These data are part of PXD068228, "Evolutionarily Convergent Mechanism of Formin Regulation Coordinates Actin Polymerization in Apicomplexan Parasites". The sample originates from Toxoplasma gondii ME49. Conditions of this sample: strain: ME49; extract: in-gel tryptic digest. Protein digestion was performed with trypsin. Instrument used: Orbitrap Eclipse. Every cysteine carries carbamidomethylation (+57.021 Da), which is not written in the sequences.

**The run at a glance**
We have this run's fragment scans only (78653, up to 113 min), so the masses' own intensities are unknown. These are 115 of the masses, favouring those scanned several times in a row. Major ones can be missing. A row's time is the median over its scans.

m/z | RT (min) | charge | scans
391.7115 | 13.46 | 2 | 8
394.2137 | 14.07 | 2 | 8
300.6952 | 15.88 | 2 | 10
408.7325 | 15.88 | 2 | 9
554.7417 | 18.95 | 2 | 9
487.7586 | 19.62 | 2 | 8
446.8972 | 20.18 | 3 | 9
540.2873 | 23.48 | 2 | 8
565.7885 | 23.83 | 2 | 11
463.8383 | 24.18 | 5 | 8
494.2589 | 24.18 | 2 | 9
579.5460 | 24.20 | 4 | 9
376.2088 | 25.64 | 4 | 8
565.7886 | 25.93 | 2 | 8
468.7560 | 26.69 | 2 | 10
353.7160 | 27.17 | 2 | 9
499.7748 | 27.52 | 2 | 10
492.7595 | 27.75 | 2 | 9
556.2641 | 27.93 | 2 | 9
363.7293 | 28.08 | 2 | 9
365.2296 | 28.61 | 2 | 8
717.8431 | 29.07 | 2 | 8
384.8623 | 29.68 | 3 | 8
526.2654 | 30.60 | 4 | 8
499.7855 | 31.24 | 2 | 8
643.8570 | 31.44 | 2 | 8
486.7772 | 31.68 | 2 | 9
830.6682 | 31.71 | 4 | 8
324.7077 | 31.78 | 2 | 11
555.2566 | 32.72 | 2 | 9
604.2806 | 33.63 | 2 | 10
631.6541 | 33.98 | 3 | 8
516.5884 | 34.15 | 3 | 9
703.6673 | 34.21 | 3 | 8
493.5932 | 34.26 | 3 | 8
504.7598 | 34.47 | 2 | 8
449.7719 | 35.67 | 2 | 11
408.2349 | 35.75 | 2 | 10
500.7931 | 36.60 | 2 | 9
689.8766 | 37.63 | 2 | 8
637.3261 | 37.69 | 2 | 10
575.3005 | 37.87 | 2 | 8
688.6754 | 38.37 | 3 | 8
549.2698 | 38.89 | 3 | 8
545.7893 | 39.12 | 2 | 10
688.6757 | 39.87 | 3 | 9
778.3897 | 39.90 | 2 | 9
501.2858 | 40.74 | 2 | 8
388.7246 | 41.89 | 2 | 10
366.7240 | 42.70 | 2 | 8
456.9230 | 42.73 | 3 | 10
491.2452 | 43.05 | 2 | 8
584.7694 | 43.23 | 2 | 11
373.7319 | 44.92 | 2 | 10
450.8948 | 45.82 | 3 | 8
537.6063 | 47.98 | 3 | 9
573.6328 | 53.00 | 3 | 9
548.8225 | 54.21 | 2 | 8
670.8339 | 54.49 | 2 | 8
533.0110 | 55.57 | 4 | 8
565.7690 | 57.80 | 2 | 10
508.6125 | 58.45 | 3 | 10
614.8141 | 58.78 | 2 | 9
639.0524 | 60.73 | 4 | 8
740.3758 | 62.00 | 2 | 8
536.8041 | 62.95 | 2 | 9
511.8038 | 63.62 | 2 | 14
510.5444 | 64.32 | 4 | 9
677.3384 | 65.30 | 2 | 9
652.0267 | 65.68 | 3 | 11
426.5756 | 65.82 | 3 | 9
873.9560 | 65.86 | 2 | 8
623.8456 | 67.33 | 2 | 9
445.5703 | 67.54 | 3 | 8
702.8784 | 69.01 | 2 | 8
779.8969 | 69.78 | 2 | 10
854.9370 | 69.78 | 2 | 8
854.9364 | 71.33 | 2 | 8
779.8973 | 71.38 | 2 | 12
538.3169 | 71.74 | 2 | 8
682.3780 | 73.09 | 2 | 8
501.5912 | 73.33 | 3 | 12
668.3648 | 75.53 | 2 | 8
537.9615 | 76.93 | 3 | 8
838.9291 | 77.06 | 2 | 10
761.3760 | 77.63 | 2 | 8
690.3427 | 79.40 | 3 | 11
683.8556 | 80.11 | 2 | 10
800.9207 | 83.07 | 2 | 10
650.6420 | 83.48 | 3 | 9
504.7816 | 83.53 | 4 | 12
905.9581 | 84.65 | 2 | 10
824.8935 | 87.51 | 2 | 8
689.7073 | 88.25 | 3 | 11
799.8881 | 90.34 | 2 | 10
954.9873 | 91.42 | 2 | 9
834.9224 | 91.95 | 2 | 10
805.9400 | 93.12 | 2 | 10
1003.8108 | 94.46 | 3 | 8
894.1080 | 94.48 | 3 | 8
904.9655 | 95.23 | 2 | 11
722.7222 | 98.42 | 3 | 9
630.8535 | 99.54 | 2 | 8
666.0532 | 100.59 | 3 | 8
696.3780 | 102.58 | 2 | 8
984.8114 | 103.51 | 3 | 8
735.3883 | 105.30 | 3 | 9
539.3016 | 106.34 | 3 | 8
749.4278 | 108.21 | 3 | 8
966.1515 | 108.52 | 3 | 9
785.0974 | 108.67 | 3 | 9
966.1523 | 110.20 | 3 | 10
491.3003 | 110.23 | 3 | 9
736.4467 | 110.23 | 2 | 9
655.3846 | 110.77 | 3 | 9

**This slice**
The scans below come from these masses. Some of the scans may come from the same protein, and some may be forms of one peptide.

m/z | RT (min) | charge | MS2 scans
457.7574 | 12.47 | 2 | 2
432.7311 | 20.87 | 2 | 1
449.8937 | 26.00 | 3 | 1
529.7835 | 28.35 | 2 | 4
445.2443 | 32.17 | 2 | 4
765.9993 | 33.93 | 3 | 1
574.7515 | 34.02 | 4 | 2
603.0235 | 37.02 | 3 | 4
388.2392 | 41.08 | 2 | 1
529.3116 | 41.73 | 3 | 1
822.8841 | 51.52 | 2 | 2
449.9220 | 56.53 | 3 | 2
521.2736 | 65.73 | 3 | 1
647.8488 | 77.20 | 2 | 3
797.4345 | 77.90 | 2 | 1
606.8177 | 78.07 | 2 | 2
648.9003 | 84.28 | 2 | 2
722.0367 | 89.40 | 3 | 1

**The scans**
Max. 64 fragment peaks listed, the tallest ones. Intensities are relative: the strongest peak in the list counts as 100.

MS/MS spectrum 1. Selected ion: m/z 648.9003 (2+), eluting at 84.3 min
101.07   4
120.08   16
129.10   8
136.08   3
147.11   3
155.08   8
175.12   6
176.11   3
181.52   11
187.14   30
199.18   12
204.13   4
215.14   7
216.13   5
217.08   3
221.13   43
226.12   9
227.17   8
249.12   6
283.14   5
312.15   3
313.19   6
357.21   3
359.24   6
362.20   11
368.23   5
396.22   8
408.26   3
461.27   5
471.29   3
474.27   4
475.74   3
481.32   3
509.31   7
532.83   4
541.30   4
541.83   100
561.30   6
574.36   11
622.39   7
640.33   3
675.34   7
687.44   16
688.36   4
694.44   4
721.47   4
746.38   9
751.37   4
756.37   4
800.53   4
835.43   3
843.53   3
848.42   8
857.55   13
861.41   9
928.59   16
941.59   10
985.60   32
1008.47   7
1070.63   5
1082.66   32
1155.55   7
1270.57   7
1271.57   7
Fragment assignments: 147.11 -> y1 +K; 204.13 -> y2 +G; 362.20 -> y4 +SA; 461.27 -> y5 +V; 574.36 -> y6 +L; 687.44 -> y7 +L; 800.53 -> y8 +L; 857.55 -> y9 +G; 928.59 -> y10 +A; 985.60 -> y11 +G; 1082.66 -> y12 +P; 541.83 -> y12 2+; 215.14 -> b2 +TL; 129.10 -> y1-H2O; 532.83 -> y12-H2O 2+; 187.14 -> a2; 155.08 -> int. PG; 199.18 -> int. LL-CO; 226.12 -> int. PGA; 227.17 -> int. LL; 283.14 -> int. PGAG; 396.22 -> int. PGAGL; 509.31 -> int. PGAGLL
Interpretation: TLPGAGLLLVSAGK - near certain
Protein: WD domain, G-beta repeat-containing protein (TGRH88_076490, A0A7J6K469)

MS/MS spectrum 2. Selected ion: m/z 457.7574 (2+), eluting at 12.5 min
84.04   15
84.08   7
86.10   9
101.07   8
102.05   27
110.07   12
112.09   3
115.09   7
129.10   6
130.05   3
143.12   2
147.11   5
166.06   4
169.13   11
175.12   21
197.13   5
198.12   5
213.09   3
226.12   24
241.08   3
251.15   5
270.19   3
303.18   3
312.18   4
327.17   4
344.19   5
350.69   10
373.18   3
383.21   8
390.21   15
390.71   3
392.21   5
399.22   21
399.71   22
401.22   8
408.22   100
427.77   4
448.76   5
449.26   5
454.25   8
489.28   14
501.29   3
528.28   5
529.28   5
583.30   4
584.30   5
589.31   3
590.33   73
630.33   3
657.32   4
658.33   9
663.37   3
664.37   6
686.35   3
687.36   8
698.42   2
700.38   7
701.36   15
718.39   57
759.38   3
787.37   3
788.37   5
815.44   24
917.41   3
Fragment assignments: 175.12 -> y1 +R; 303.18 -> y2 +Q; 390.21 -> y3 +S; 489.28 -> y4 +V; 590.33 -> y5 +T; 718.39 -> y6 +Q; 815.44 -> y7 +P; 408.22 -> y7 2+; 197.13 -> b2 +VP; 373.18 -> y3-NH3; 700.38 -> y6-H2O; 701.36 -> y6-NH3; 350.69 -> y6-H2O 2+; 399.22 -> y7-H2O 2+; 399.71 -> y7-NH3 2+; 169.13 -> a2; 198.12 -> int. PQ-CO; 226.12 -> int. PQ; 327.17 -> int. PQT; 84.04 -> Imm-Q-NH3; 101.07 -> Imm-Q; 112.09 -> Imm-R-NH3
Interpretation: VPQTVSQR - near certain
Protein: WD domain, G-beta repeat-containing protein (TGRH88_076490, A0A7J6K469)
Further peaks fit a co-eluting peptide: RLEEEEEAAHR/3 at m/z 456.89, with 270.19 -> b2; 312.18 -> y2; 383.21 -> y3; 454.25 -> y4; 528.28 -> b4; 583.30 -> y5; 657.32 -> b5

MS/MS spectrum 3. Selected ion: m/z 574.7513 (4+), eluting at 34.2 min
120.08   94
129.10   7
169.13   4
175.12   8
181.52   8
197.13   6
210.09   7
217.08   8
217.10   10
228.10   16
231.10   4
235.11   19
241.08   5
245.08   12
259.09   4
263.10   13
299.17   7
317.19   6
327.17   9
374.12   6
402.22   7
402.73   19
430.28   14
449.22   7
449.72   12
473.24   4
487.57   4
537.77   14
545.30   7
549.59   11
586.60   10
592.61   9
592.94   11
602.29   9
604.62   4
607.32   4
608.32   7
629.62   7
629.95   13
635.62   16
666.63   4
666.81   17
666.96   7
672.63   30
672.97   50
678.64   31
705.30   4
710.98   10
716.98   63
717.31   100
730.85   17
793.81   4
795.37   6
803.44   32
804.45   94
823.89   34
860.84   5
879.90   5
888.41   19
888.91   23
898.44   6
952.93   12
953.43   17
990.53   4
Fragment assignments: 175.12 -> y1 +R; 430.28 -> y4 +IAA; 545.30 -> y5 +D; 473.24 -> y8 2+ +RED; 537.77 -> y9 2+ +E; 602.29 -> y10 2+ +E; 666.81 -> y11 2+ +E; 730.85 -> y12 2+ +K; 487.57 -> y12 3+; 795.37 -> y13 2+ +E; 823.89 -> y14 2+ +G; 549.59 -> y14 3+; 888.41 -> y15 2+ +E; 592.61 -> y15 3+; 952.93 -> y16 2+ +E; 635.62 -> y16 3+; 678.64 -> y17 3+ +E; 716.98 -> y18 3+ +D; 263.10 -> b2 +FD; 879.90 -> y15-NH3 2+; 235.11 -> a2; 217.08 -> int. DE-CO; 231.10 -> int. EE-CO; 241.08 -> int. EE-H2O; 245.08 -> int. DE; 259.09 -> int. EE; 374.12 -> int. DEE; 120.08 -> Imm-F; 592.94 -> y15 3+ 13C; 717.31 -> y18 3+ 13C; 888.91 -> y15 2+ 13C; 953.43 -> y16 2+ 13C
Interpretation: FDEEEGEKEEEREDDIAAR - near certain
Protein: WD domain, G-beta repeat-containing protein (TGRH88_076490, A0A7J6K469)

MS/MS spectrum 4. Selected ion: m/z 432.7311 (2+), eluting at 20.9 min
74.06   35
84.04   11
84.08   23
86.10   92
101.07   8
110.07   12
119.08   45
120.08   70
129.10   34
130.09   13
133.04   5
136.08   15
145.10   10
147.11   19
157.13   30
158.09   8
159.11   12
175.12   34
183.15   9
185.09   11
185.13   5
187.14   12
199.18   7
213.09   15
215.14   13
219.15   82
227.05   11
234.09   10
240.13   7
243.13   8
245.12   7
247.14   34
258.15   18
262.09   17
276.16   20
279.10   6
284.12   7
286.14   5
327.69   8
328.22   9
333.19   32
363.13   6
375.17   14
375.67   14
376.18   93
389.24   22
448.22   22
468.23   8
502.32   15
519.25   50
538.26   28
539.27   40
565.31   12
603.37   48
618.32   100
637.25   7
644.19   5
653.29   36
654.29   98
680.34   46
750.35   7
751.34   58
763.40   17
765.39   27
Fragment assignments: 175.12 -> y1 +R; 333.19 -> y3 +AS; 448.22 -> y4 +D; 519.25 -> y5 +A; 618.32 -> y6 +V; 765.39 -> y7 +F; 247.14 -> b2 +VF; 158.09 -> y1-NH3; 245.12 -> y2-NH3; 219.15 -> a2; 120.08 -> Imm-F
Interpretation: VFVADASR - near certain
Protein: WD domain, G-beta repeat-containing protein (TGRH88_076490, A0A7J6K469)

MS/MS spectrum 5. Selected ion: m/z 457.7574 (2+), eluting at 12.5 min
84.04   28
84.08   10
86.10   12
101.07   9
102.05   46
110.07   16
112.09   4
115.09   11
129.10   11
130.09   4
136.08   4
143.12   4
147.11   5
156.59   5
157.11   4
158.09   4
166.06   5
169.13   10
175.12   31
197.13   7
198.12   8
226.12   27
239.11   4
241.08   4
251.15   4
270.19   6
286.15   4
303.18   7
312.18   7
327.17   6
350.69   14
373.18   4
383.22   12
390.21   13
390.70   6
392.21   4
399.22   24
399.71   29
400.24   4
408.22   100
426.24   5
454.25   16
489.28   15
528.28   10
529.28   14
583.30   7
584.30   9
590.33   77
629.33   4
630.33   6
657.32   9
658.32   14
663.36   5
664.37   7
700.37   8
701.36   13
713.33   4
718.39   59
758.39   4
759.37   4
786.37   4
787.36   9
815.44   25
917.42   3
Same precursor as scan 2 and at about the same time. Recurring here: that scan's y1, y2, y3, y4, y5, y6, y7 and y7 2+.
Fragment assignments: 175.12 -> y1 +R; 303.18 -> y2 +Q; 390.21 -> y3 +S; 489.28 -> y4 +V; 590.33 -> y5 +T; 718.39 -> y6 +Q; 815.44 -> y7 +P; 408.22 -> y7 2+; 197.13 -> b2 +VP; 426.24 -> b4 +QT; 157.11 -> y1-H2O; 158.09 -> y1-NH3; 286.15 -> y2-NH3; 373.18 -> y3-NH3; 700.37 -> y6-H2O; 701.36 -> y6-NH3; 350.69 -> y6-H2O 2+; 399.22 -> y7-H2O 2+; 399.71 -> y7-NH3 2+; 169.13 -> a2; 198.12 -> int. PQ-CO; 226.12 -> int. PQ; 327.17 -> int. PQT; 84.04 -> Imm-Q-NH3; 101.07 -> Imm-Q; 112.09 -> Imm-R-NH3
Interpretation: VPQTVSQR - near certain
Protein: WD domain, G-beta repeat-containing protein (TGRH88_076490, A0A7J6K469)
Further peaks fit a co-eluting peptide: RLEEEEEAAHR/3 at m/z 456.89, with 270.19 -> b2; 312.18 -> y2; 383.22 -> y3; 454.25 -> y4; 528.28 -> b4; 583.30 -> y5; 657.32 -> b5; 786.37 -> b6

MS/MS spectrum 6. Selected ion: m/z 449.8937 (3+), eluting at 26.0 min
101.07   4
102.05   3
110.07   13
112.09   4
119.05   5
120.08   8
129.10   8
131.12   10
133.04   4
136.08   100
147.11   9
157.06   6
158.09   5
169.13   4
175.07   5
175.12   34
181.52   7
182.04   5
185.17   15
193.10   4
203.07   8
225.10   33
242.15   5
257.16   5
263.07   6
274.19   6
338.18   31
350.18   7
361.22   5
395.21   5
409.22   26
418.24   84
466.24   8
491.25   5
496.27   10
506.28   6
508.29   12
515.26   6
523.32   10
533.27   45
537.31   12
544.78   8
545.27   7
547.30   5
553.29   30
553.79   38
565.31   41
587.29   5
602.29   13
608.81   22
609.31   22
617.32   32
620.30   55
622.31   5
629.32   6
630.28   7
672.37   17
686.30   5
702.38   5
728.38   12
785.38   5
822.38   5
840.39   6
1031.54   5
Fragment assignments: 175.12 -> y1 +R; 274.19 -> y2 +V; 361.22 -> y3 +S; 418.24 -> y4 +G; 533.27 -> y5 +D; 620.30 -> y6 +S; 840.39 -> y8 +GY; 225.10 -> b2 +SH; 338.18 -> b3 +L; 409.22 -> b4 +A; 508.29 -> b5 +V; 565.31 -> b6 +G; 728.38 -> b7 +Y; 587.29 -> b12 2+; 158.09 -> y1-NH3; 257.16 -> y2-NH3; 515.26 -> y5-H2O; 602.29 -> y6-H2O; 822.38 -> y8-H2O; 622.31 -> y12-NH3 2+; 547.30 -> b6-H2O; 537.31 -> a6; 175.07 -> int. SD-CO; 203.07 -> int. SD; 110.07 -> Imm-H; 112.09 -> Imm-R-NH3; 136.08 -> Imm-Y
Interpretation: SHLAVGYSDGSVR - near certain
Protein: WD domain, G-beta repeat-containing protein (TGRH88_076490, A0A7J6K469)

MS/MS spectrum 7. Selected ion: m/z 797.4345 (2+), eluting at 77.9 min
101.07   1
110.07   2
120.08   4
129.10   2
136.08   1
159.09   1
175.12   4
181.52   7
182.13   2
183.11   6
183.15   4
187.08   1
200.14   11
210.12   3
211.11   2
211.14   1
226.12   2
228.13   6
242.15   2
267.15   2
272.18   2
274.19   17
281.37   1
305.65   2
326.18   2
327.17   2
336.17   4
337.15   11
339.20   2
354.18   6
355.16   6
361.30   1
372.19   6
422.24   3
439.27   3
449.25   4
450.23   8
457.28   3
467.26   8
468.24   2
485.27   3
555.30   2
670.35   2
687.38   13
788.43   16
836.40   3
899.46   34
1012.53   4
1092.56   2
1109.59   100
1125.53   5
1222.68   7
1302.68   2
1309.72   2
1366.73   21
Fragment assignments: 175.12 -> y1 +R; 274.19 -> y2 +V; 687.38 -> y6; 899.46 -> y8 +PD; 450.23 -> y8 2+; 1012.53 -> y9 +L; 1109.59 -> y10 +P; 555.30 -> y10 2+; 1222.68 -> y11 +L; 1309.72 -> y12 +S; 1366.73 -> y13 +G; 228.13 -> b2 +QV; 372.19 -> b4 +GS; 485.27 -> b5 +L; 1092.56 -> b11; 670.35 -> y6-NH3; 210.12 -> b2-H2O; 211.11 -> b2-NH3; 267.15 -> b3-H2O; 354.18 -> b4-H2O; 355.16 -> b4-NH3; 467.26 -> b5-H2O; 468.24 -> b5-NH3; 101.07 -> a1; 200.14 -> a2; 457.28 -> a5; 788.43 -> prec-H2O 2+; 183.15 -> int. LP-CO; 211.14 -> int. LP
Interpretation: QVGSLPLPDQGLDVR - near certain
Protein: WD domain, G-beta repeat-containing protein (TGRH88_076490, A0A7J6K469)

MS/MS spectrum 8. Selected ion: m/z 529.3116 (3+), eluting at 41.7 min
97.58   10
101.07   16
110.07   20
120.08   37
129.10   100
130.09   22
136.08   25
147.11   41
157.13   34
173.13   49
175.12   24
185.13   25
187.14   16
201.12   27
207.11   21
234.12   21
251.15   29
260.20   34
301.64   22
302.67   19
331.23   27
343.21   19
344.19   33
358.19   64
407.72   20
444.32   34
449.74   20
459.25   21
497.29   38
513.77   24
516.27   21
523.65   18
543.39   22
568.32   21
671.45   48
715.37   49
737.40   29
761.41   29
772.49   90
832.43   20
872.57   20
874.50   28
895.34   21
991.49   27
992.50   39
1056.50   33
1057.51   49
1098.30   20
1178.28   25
Fragment assignments: 147.11 -> y1 +K; 260.20 -> y2 +L; 331.23 -> y3 +A; 444.32 -> y4 +L; 543.39 -> y5 +V; 671.45 -> y6 +Q; 772.49 -> y7 +T; 251.15 -> b2 +LH; 459.25 -> b4 +AH; 715.37 -> b7 +AGQ; 358.19 -> b7 2+; 407.72 -> b8 2+ +V; 129.10 -> y1-H2O; 130.09 -> y1-NH3; 513.77 -> b10-NH3 2+; 101.07 -> Imm-Q; 110.07 -> Imm-H
Interpretation: LHAHAGQVTQVLALK - near certain
Protein: WD domain, G-beta repeat-containing protein (TGRH88_076490, A0A7J6K469)

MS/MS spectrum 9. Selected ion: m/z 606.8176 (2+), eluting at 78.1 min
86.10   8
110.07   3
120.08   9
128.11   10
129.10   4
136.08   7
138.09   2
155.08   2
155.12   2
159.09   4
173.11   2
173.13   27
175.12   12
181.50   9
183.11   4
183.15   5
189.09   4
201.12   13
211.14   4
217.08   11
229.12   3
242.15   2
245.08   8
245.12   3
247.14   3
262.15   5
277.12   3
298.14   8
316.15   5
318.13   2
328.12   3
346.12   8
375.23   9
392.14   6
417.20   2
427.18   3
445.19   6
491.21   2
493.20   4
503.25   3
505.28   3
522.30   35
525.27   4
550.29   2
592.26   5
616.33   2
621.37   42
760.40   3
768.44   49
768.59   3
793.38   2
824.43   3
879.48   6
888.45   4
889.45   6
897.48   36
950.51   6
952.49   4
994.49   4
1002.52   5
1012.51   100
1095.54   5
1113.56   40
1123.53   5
Fragment assignments: 175.12 -> y1 +R; 262.15 -> y2 +S; 375.23 -> y3 +L; 522.30 -> y4 +F; 621.37 -> y5 +V; 768.44 -> y6 +F; 897.48 -> y7 +E; 1012.51 -> y8 +D; 1113.56 -> y9 +T; 201.12 -> b2 +VT; 316.15 -> b3 +D; 445.19 -> b4 +E; 592.26 -> b5 +F; 245.12 -> y2-NH3; 505.28 -> y4-NH3; 879.48 -> y7-H2O; 994.49 -> y8-H2O; 1095.54 -> y9-H2O; 183.11 -> b2-H2O; 298.14 -> b3-H2O; 427.18 -> b4-H2O; 173.13 -> a2; 417.20 -> a4; 189.09 -> int. TD-CO; 217.08 -> int. TD; 245.08 -> int. DE; 247.14 -> int. FV; 277.12 -> int. EF; 328.12 -> int. TDE-H2O; 346.12 -> int. TDE; 392.14 -> int. DEF; 491.21 -> int. DEFV; 493.20 -> int. TDEF; 86.10 -> Imm-L/I; 120.08 -> Imm-F
Interpretation: VTDEFVFLSR - near certain
Protein: WD domain, G-beta repeat-containing protein (TGRH88_076490, A0A7J6K469)

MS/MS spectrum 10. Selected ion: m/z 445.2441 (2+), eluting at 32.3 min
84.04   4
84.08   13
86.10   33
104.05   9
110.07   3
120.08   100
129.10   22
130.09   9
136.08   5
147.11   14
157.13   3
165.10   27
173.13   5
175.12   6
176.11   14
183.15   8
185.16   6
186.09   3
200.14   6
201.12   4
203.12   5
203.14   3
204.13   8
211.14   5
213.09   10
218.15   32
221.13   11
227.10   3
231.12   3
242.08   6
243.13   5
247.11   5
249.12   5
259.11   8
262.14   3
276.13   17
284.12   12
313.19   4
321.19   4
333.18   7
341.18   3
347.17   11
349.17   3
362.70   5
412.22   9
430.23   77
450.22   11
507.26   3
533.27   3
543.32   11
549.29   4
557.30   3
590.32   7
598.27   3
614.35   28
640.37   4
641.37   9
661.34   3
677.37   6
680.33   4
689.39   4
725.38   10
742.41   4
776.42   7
Fragment assignments: 147.11 -> y1 +K; 218.15 -> y2 +A; 333.18 -> y3 +D; 430.23 -> y4 +P; 543.32 -> y5 +L; 614.35 -> y6 +A; 742.41 -> y7 +Q; 276.13 -> b2 +FQ; 347.17 -> b3 +A; 557.30 -> b5 +LP; 129.10 -> y1-H2O; 130.09 -> y1-NH3; 200.14 -> y2-H2O; 201.12 -> y2-NH3; 412.22 -> y4-H2O; 725.38 -> y7-NH3; 362.70 -> y7-H2O 2+; 259.11 -> b2-NH3; 183.15 -> int. LP-CO; 211.14 -> int. LP; 213.09 -> int. PD; 284.12 -> int. PDA; 313.19 -> int. QAL; 84.04 -> Imm-Q-NH3; 84.08 -> Imm-K-NH3; 86.10 -> Imm-L/I; 120.08 -> Imm-F
Interpretation: FQALPDAK - near certain
Protein: WD domain, G-beta repeat-containing protein (TGRH88_076490, A0A7J6K469)

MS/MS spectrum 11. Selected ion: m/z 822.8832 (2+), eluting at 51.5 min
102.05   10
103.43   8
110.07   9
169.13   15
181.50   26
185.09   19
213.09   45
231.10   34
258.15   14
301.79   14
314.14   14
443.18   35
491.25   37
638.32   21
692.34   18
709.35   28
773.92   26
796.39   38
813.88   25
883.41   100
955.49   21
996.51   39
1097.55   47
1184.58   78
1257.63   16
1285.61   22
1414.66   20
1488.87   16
Fragment assignments: 491.25 -> y4; 638.32 -> y5 +F; 709.35 -> y6 +A; 796.39 -> y7 +S; 883.41 -> y8 +S; 996.51 -> y9 +L; 1097.55 -> y10 +T; 1184.58 -> y11 +S; 1285.61 -> y12 +T; 1414.66 -> y13 +E; 231.10 -> b2 +ET; 258.15 -> y2-H2O; 692.34 -> y6-NH3; 213.09 -> b2-H2O; 443.18 -> b4-H2O; 102.05 -> a1; 813.88 -> prec-H2O 2+
Interpretation: ETETSTLSSAFSQEK - near certain
Protein: WD domain, G-beta repeat-containing protein (TGRH88_076490, A0A7J6K469)

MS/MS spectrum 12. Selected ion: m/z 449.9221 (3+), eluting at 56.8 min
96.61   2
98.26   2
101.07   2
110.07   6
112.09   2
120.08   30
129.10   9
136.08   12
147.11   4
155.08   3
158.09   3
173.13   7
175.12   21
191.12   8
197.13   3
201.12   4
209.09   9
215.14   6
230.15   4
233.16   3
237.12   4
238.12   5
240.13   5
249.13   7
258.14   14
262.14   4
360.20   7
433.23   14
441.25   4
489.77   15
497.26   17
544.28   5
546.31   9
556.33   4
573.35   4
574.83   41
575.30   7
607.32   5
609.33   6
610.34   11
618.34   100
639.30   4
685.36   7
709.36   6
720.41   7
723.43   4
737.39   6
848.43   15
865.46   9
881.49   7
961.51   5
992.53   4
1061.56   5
Fragment assignments: 175.12 -> y1 +R; 360.20 -> y3 +AN; 497.26 -> y4 +H; 249.13 -> y4 2+; 610.34 -> y5 +L; 723.43 -> y6 +L; 881.49 -> y8 +SA; 441.25 -> y8 2+; 158.09 -> y1-NH3; 209.09 -> b2-NH3; 607.32 -> b7-H2O; 720.41 -> b8-H2O; 101.07 -> a1; 110.07 -> Imm-H; 112.09 -> Imm-R-NH3
Interpretation: QPGALSALLHANR - near certain
Protein: WD domain, G-beta repeat-containing protein (TGRH88_076490, A0A7J6K469)

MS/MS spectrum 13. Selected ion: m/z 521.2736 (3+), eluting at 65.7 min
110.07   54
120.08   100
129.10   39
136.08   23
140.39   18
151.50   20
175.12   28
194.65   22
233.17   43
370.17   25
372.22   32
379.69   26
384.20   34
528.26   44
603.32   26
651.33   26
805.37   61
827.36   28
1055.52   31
Fragment assignments: 372.22 -> y3 +PQK; 805.37 -> y8; 1055.52 -> y10 +HL; 528.26 -> y10 2+; 651.33 -> y12 2+ +VF; 129.10 -> y1-H2O; 233.17 -> a2; 370.17 -> int. GSPQ; 384.20 -> int. VFH; 110.07 -> Imm-H; 120.08 -> Imm-F
Interpretation: LFVFHLSDSGSPQK - very likely
Protein: WD domain, G-beta repeat-containing protein (TGRH88_076490, A0A7J6K469)

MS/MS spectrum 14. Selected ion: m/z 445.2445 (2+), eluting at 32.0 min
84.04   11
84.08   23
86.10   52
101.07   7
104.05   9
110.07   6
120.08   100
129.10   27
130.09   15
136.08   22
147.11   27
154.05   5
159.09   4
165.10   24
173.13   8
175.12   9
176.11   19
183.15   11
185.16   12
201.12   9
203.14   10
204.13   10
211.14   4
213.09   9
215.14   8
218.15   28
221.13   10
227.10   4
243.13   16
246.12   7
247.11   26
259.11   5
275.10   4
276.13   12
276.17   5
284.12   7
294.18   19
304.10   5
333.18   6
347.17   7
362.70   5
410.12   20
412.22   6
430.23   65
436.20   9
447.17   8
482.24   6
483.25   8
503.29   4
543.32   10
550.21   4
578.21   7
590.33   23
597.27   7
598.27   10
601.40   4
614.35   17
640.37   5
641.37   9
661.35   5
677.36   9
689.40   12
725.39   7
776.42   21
Same precursor as scan 10 and at about the same time. Recurring here: scan 10's b2, b3, y1, y2, y3, y4, y5 and y6.
Fragment assignments: 147.11 -> y1 +K; 218.15 -> y2 +A; 333.18 -> y3 +D; 430.23 -> y4 +P; 543.32 -> y5 +L; 614.35 -> y6 +A; 276.13 -> b2 +FQ; 347.17 -> b3 +A; 129.10 -> y1-H2O; 130.09 -> y1-NH3; 201.12 -> y2-NH3; 412.22 -> y4-H2O; 725.39 -> y7-NH3; 362.70 -> y7-H2O 2+; 259.11 -> b2-NH3; 183.15 -> int. LP-CO; 211.14 -> int. LP; 213.09 -> int. PD; 284.12 -> int. PDA; 84.04 -> Imm-Q-NH3; 84.08 -> Imm-K-NH3; 86.10 -> Imm-L/I; 101.07 -> Imm-Q; 120.08 -> Imm-F
Interpretation: FQALPDAK - near certain
Protein: WD domain, G-beta repeat-containing protein (TGRH88_076490, A0A7J6K469)

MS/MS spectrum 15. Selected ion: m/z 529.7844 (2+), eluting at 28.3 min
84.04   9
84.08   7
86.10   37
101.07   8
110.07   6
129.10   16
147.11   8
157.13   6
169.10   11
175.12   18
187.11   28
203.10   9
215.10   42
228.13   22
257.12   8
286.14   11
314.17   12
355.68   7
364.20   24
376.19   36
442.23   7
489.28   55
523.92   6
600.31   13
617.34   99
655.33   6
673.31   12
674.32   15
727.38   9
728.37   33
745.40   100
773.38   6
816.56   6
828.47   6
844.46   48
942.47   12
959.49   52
Fragment assignments: 175.12 -> y1 +R; 376.19 -> y3 +SN; 489.28 -> y4 +L; 617.34 -> y5 +Q; 745.40 -> y6 +Q; 844.46 -> y7 +V; 959.49 -> y8 +D; 215.10 -> b2 +VD; 314.17 -> b3 +V; 442.23 -> b4 +Q; 600.31 -> y5-NH3; 727.38 -> y6-H2O; 728.37 -> y6-NH3; 364.20 -> y6-H2O 2+; 942.47 -> y8-NH3; 187.11 -> a2; 228.13 -> int. VQ; 257.12 -> int. QQ; 84.04 -> Imm-Q-NH3; 86.10 -> Imm-L/I; 101.07 -> Imm-Q
Interpretation: VDVQQLSNR - near certain
Protein: WD domain, G-beta repeat-containing protein (TGRH88_076490, A0A7J6K469)

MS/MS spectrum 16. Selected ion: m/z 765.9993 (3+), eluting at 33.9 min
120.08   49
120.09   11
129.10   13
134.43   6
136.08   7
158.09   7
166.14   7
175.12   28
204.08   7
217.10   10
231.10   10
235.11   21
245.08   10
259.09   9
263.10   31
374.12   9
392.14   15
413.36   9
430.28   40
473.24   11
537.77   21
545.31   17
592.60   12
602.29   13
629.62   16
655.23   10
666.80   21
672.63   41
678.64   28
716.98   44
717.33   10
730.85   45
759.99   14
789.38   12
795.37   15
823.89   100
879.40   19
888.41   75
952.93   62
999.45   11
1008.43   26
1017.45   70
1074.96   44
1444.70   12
The same neutral mass as scan 3, in a different charge state and at about the same time. Shared peaks include that scan's y11 2+, y12 2+, y13 2+, y14 2+, y15 2+, y16 2+, y17 3+ and y18 3+.
Fragment assignments: 175.12 -> y1 +R; 430.28 -> y4 +IAA; 545.31 -> y5 +D; 789.38 -> y7 +ED; 473.24 -> y8 2+ +R; 537.77 -> y9 2+ +E; 602.29 -> y10 2+ +E; 666.80 -> y11 2+ +E; 730.85 -> y12 2+ +K; 795.37 -> y13 2+ +E; 823.89 -> y14 2+ +G; 888.41 -> y15 2+ +E; 952.93 -> y16 2+ +E; 1017.45 -> y17 2+ +E; 678.64 -> y17 3+; 1074.96 -> y18 2+ +D; 716.98 -> y18 3+; 263.10 -> b2 +FD; 392.14 -> b3 +E; 158.09 -> y1-NH3; 879.40 -> y15-H2O 2+; 1008.43 -> y17-H2O 2+; 235.11 -> a2; 759.99 -> prec-H2O 3+; 231.10 -> int. EE-CO; 245.08 -> int. DE; 259.09 -> int. EE; 374.12 -> int. DEE; 120.08 -> Imm-F
Interpretation: FDEEEGEKEEEREDDIAAR - near certain
Protein: WD domain, G-beta repeat-containing protein (TGRH88_076490, A0A7J6K469)

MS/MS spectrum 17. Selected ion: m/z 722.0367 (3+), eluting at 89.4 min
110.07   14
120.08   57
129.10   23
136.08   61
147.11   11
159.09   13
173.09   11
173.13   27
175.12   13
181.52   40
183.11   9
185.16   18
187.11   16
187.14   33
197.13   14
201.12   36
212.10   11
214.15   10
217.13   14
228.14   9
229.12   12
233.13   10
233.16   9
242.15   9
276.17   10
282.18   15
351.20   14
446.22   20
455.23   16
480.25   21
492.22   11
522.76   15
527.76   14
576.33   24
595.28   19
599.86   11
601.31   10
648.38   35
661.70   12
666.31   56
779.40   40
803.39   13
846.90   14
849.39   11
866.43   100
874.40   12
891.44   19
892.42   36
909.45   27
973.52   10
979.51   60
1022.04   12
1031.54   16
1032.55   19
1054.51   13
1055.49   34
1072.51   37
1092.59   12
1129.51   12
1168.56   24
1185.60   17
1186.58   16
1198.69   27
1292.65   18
Fragment assignments: 147.11 -> y1 +K; 351.20 -> y3 +GF; 480.25 -> y4 +E; 595.28 -> y5 +D; 666.31 -> y6 +A; 779.40 -> y7 +I; 866.43 -> y8 +S; 979.51 -> y9 +L; 1092.59 -> y10 +L; 242.15 -> b2 +QL; 909.45 -> b9; 455.23 -> b9 2+; 1072.51 -> b10 +Y; 1185.60 -> b11 +L; 129.10 -> y1-H2O; 891.44 -> b9-H2O; 892.42 -> b9-NH3; 446.22 -> b9-H2O 2+; 1055.49 -> b10-NH3; 527.76 -> b10-H2O 2+; 1168.56 -> b11-NH3; 214.15 -> a2; 173.13 -> int. LS-CO; 183.11 -> int. LS-H2O; 187.11 -> int. VS; 201.12 -> int. LS; 110.07 -> Imm-H; 120.08 -> Imm-F; 136.08 -> Imm-Y
Interpretation: QLAVSHDSAYLLSIADEGFK - near certain
Protein: WD domain, G-beta repeat-containing protein (TGRH88_076490, A0A7J6K469)

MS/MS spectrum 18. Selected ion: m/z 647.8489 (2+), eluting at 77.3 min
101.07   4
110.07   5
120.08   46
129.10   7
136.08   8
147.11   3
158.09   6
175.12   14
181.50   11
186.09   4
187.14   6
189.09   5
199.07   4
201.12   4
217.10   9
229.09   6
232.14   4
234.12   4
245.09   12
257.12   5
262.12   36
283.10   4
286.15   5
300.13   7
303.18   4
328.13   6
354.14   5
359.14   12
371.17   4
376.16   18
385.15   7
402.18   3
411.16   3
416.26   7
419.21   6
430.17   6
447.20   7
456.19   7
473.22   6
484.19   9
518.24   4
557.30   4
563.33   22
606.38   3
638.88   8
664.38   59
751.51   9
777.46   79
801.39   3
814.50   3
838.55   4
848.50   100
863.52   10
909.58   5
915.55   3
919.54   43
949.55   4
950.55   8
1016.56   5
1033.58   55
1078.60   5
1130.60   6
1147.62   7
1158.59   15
Fragment assignments: 175.12 -> y1 +R; 303.18 -> y2 +Q; 416.26 -> y3 +L; 563.33 -> y4 +F; 664.38 -> y5 +T; 777.46 -> y6 +L; 848.50 -> y7 +A; 919.54 -> y8 +A; 1033.58 -> y9 +N; 1147.62 -> y10 +N; 262.12 -> b2 +FN; 376.16 -> b3 +N; 447.20 -> b4 +A; 518.24 -> b5 +A; 158.09 -> y1-NH3; 286.15 -> y2-NH3; 1016.56 -> y9-NH3; 1130.60 -> y10-NH3; 245.09 -> b2-NH3; 359.14 -> b3-NH3; 430.17 -> b4-NH3; 234.12 -> a2; 419.21 -> a4; 186.09 -> int. NA; 229.09 -> int. NN; 257.12 -> int. NAA; 300.13 -> int. NNA; 371.17 -> int. NNAA; 101.07 -> Imm-Q; 120.08 -> Imm-F
Interpretation: FNNAALTFLQR - near certain
Protein: WD domain, G-beta repeat-containing protein (TGRH88_076490, A0A7J6K469)

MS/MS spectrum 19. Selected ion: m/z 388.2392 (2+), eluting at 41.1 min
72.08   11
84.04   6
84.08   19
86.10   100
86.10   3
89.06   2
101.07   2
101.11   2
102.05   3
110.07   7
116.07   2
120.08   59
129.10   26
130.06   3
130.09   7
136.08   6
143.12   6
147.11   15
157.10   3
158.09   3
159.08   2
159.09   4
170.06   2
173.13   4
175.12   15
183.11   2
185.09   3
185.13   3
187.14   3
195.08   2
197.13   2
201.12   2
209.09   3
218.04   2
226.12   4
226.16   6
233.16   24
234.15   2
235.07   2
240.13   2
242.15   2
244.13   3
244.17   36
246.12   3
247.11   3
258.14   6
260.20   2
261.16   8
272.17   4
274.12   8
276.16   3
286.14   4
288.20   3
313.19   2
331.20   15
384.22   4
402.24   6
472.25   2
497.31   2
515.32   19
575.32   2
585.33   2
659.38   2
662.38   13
Fragment assignments: 147.11 -> y1 +K; 244.17 -> y2 +P; 331.20 -> y3 +S; 402.24 -> y4 +A; 515.32 -> y5 +L; 662.38 -> y6 +F; 261.16 -> b2 +LF; 129.10 -> y1-H2O; 130.09 -> y1-NH3; 226.16 -> y2-H2O; 313.19 -> y3-H2O; 384.22 -> y4-H2O; 497.31 -> y5-H2O; 233.16 -> a2; 157.10 -> int. SP-CO; 159.08 -> int. AS; 185.09 -> int. SP; 185.13 -> int. LA; 84.08 -> Imm-K-NH3; 86.10 -> Imm-L/I; 101.11 -> Imm-K; 120.08 -> Imm-F
Interpretation: LFLASPK - near certain
Protein: WD domain, G-beta repeat-containing protein (TGRH88_076490, A0A7J6K469)

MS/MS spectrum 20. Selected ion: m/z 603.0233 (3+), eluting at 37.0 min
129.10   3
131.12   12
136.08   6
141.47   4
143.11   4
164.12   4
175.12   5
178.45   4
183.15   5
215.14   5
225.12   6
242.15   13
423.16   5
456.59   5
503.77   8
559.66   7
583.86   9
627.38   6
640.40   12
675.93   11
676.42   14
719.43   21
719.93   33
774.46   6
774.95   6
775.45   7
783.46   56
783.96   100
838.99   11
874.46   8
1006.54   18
Fragment assignments: 175.12 -> y1 +R; 583.86 -> y11 2+; 640.40 -> y12 2+ +L; 719.43 -> y14 2+ +SA; 783.46 -> y15 2+ +Q; 242.15 -> b2 +LQ; 774.46 -> y15-H2O 2+; 774.95 -> y15-NH3 2+; 225.12 -> b2-NH3; 719.93 -> y14 2+ 13C; 775.45 -> y15-NH3 2+ 13C; 783.96 -> y15 2+ 13C
Interpretation: LQQSALAK[Trimethyl]QQALAAAPR - long shot
Protein: WD domain, G-beta repeat-containing protein (TGRH88_076490, A0A7J6K469), if the peptide is right

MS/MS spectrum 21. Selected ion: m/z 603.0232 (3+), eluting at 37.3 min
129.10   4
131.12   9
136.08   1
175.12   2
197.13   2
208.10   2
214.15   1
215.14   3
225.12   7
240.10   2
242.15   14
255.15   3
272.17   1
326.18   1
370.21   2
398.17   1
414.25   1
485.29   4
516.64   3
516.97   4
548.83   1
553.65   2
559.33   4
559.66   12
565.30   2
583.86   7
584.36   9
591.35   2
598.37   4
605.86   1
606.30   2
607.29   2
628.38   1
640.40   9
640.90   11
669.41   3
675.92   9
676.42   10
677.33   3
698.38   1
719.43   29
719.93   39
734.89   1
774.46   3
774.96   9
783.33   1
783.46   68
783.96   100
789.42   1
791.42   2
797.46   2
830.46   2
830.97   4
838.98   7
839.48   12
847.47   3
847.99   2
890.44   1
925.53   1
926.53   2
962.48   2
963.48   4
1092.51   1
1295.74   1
Fragment assignments: 175.12 -> y1 +R; 272.17 -> y2 +P; 414.25 -> y4 +AA; 485.29 -> y5 +A; 598.37 -> y6 +L; 669.41 -> y7 +A; 797.46 -> y8 +Q; 925.53 -> y9 +Q; 583.86 -> y11 2+ +AK[Trimethyl]; 640.40 -> y12 2+ +L; 675.92 -> y13 2+ +A; 719.43 -> y14 2+ +S; 783.46 -> y15 2+ +Q; 242.15 -> b2 +LQ; 370.21 -> b3 +Q; 255.15 -> y2-NH3; 326.18 -> y3-NH3; 774.46 -> y15-H2O 2+; 774.96 -> y15-NH3 2+; 838.98 -> y16-NH3 2+; 225.12 -> b2-NH3; 214.15 -> a2; 584.36 -> y11 2+ 13C; 640.90 -> y12 2+ 13C; 676.42 -> y13 2+ 13C; 719.93 -> y14 2+ 13C; 783.96 -> y15 2+ 13C; 839.48 -> y16-NH3 2+ 13C
Interpretation: LQQSALAK[Trimethyl]QQALAAAPR - very likely
Protein: WD domain, G-beta repeat-containing protein (TGRH88_076490, A0A7J6K469)

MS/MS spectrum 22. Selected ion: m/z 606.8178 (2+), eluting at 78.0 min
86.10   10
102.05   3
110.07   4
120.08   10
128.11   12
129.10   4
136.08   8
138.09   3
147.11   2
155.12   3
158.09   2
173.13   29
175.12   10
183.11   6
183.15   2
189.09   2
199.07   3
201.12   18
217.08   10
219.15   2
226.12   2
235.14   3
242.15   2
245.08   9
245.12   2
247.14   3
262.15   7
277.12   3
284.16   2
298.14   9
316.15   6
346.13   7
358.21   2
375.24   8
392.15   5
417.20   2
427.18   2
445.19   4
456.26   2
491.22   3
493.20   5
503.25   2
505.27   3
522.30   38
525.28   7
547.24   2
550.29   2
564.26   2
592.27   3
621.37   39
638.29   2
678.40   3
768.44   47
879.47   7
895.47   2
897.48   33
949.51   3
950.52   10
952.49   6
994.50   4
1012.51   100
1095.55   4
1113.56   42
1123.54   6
Same precursor as scan 9 and at about the same time. Shared peaks include that scan's y2, y3, y4, y5, y6, y7, y8 and y9.
Fragment assignments: 175.12 -> y1 +R; 262.15 -> y2 +S; 375.24 -> y3 +L; 522.30 -> y4 +F; 621.37 -> y5 +V; 768.44 -> y6 +F; 897.48 -> y7 +E; 1012.51 -> y8 +D; 1113.56 -> y9 +T; 201.12 -> b2 +VT; 316.15 -> b3 +D; 445.19 -> b4 +E; 592.27 -> b5 +F; 158.09 -> y1-NH3; 245.12 -> y2-NH3; 358.21 -> y3-NH3; 505.27 -> y4-NH3; 879.47 -> y7-H2O; 994.50 -> y8-H2O; 1095.55 -> y9-H2O; 183.11 -> b2-H2O; 298.14 -> b3-H2O; 427.18 -> b4-H2O; 173.13 -> a2; 417.20 -> a4; 564.26 -> a5; 189.09 -> int. TD-CO; 199.07 -> int. TD-H2O; 217.08 -> int. TD; 219.15 -> int. FV-CO; 245.08 -> int. DE; 247.14 -> int. FV; 277.12 -> int. EF; 346.13 -> int. TDE; 392.15 -> int. DEF; 491.22 -> int. DEFV; 493.20 -> int. TDEF; 86.10 -> Imm-L/I; 102.05 -> Imm-E; 120.08 -> Imm-F
Interpretation: VTDEFVFLSR - near certain
Protein: WD domain, G-beta repeat-containing protein (TGRH88_076490, A0A7J6K469)

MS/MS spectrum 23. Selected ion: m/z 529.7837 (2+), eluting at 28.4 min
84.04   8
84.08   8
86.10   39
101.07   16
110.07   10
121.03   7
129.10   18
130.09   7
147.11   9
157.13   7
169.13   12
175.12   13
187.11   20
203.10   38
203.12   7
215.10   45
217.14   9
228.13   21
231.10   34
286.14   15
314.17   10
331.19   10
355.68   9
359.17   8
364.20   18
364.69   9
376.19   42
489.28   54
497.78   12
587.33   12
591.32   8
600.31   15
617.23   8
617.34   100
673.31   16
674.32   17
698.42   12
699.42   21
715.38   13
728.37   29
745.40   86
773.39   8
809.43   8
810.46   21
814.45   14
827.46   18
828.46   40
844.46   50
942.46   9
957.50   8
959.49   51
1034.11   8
Same precursor as scan 15 and at about the same time. Shared peaks include scan 15's b3, y1, y3, y4, y5, y6, y7 and y8.
Fragment assignments: 175.12 -> y1 +R; 376.19 -> y3 +SN; 489.28 -> y4 +L; 617.34 -> y5 +Q; 745.40 -> y6 +Q; 844.46 -> y7 +V; 959.49 -> y8 +D; 215.10 -> b2 +VD; 314.17 -> b3 +V; 359.17 -> y3-NH3; 600.31 -> y5-NH3; 728.37 -> y6-NH3; 364.20 -> y6-H2O 2+; 364.69 -> y6-NH3 2+; 942.46 -> y8-NH3; 187.11 -> a2; 228.13 -> int. VQ; 84.04 -> Imm-Q-NH3; 86.10 -> Imm-L/I; 101.07 -> Imm-Q
Interpretation: VDVQQLSNR - near certain
Protein: WD domain, G-beta repeat-containing protein (TGRH88_076490, A0A7J6K469)

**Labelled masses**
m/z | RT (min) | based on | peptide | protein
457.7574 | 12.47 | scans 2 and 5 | VPQTVSQR | WD domain, G-beta repeat-containing protein (A0A7J6K469)
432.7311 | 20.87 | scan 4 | VFVADASR | WD domain, G-beta repeat-containing protein (A0A7J6K469)
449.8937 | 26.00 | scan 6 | SHLAVGYSDGSVR | WD domain, G-beta repeat-containing protein (A0A7J6K469)
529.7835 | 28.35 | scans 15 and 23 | VDVQQLSNR | WD domain, G-beta repeat-containing protein (A0A7J6K469)
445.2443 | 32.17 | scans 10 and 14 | FQALPDAK | WD domain, G-beta repeat-containing protein (A0A7J6K469)
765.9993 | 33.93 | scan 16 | FDEEEGEKEEEREDDIAAR | WD domain, G-beta repeat-containing protein (A0A7J6K469)
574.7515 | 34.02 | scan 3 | FDEEEGEKEEEREDDIAAR | WD domain, G-beta repeat-containing protein (A0A7J6K469)
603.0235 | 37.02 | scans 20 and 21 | LQQSALAK[Trimethyl]QQALAAAPR | WD domain, G-beta repeat-containing protein (A0A7J6K469)
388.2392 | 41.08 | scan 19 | LFLASPK | WD domain, G-beta repeat-containing protein (A0A7J6K469)
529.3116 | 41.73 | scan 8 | LHAHAGQVTQVLALK | WD domain, G-beta repeat-containing protein (A0A7J6K469)
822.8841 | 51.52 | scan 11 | ETETSTLSSAFSQEK | WD domain, G-beta repeat-containing protein (A0A7J6K469)
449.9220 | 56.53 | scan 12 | QPGALSALLHANR | WD domain, G-beta repeat-containing protein (A0A7J6K469)
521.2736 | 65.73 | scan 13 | LFVFHLSDSGSPQK | WD domain, G-beta repeat-containing protein (A0A7J6K469)
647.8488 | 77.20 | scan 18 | FNNAALTFLQR | WD domain, G-beta repeat-containing protein (A0A7J6K469)
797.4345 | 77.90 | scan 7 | QVGSLPLPDQGLDVR | WD domain, G-beta repeat-containing protein (A0A7J6K469)
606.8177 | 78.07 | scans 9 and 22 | VTDEFVFLSR | WD domain, G-beta repeat-containing protein (A0A7J6K469)
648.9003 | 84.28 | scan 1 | TLPGAGLLLVSAGK | WD domain, G-beta repeat-containing protein (A0A7J6K469)
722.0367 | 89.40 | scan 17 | QLAVSHDSAYLLSIADEGFK | WD domain, G-beta repeat-containing protein (A0A7J6K469)

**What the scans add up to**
- Scans 1, 2, 3, 4, 5, 6, 7, 8, 9, 10, 11, 12, 13, 14, 15, 16, 17, 18, 19, 21, 22 and 23: 17 peptides of WD domain, G-beta repeat-containing protein (TGRH88_076490, A0A7J6K469). These scans cover residues 85-97, 194-208, 278-291, 509-537, 587-595, 631-650, 734-747, 758-772, 908-915, 1111-1125, 1164-1170, 1195-1205, 1212-1219 and 1392-1429 of its 2467 residues. Scan 20 may belong here too.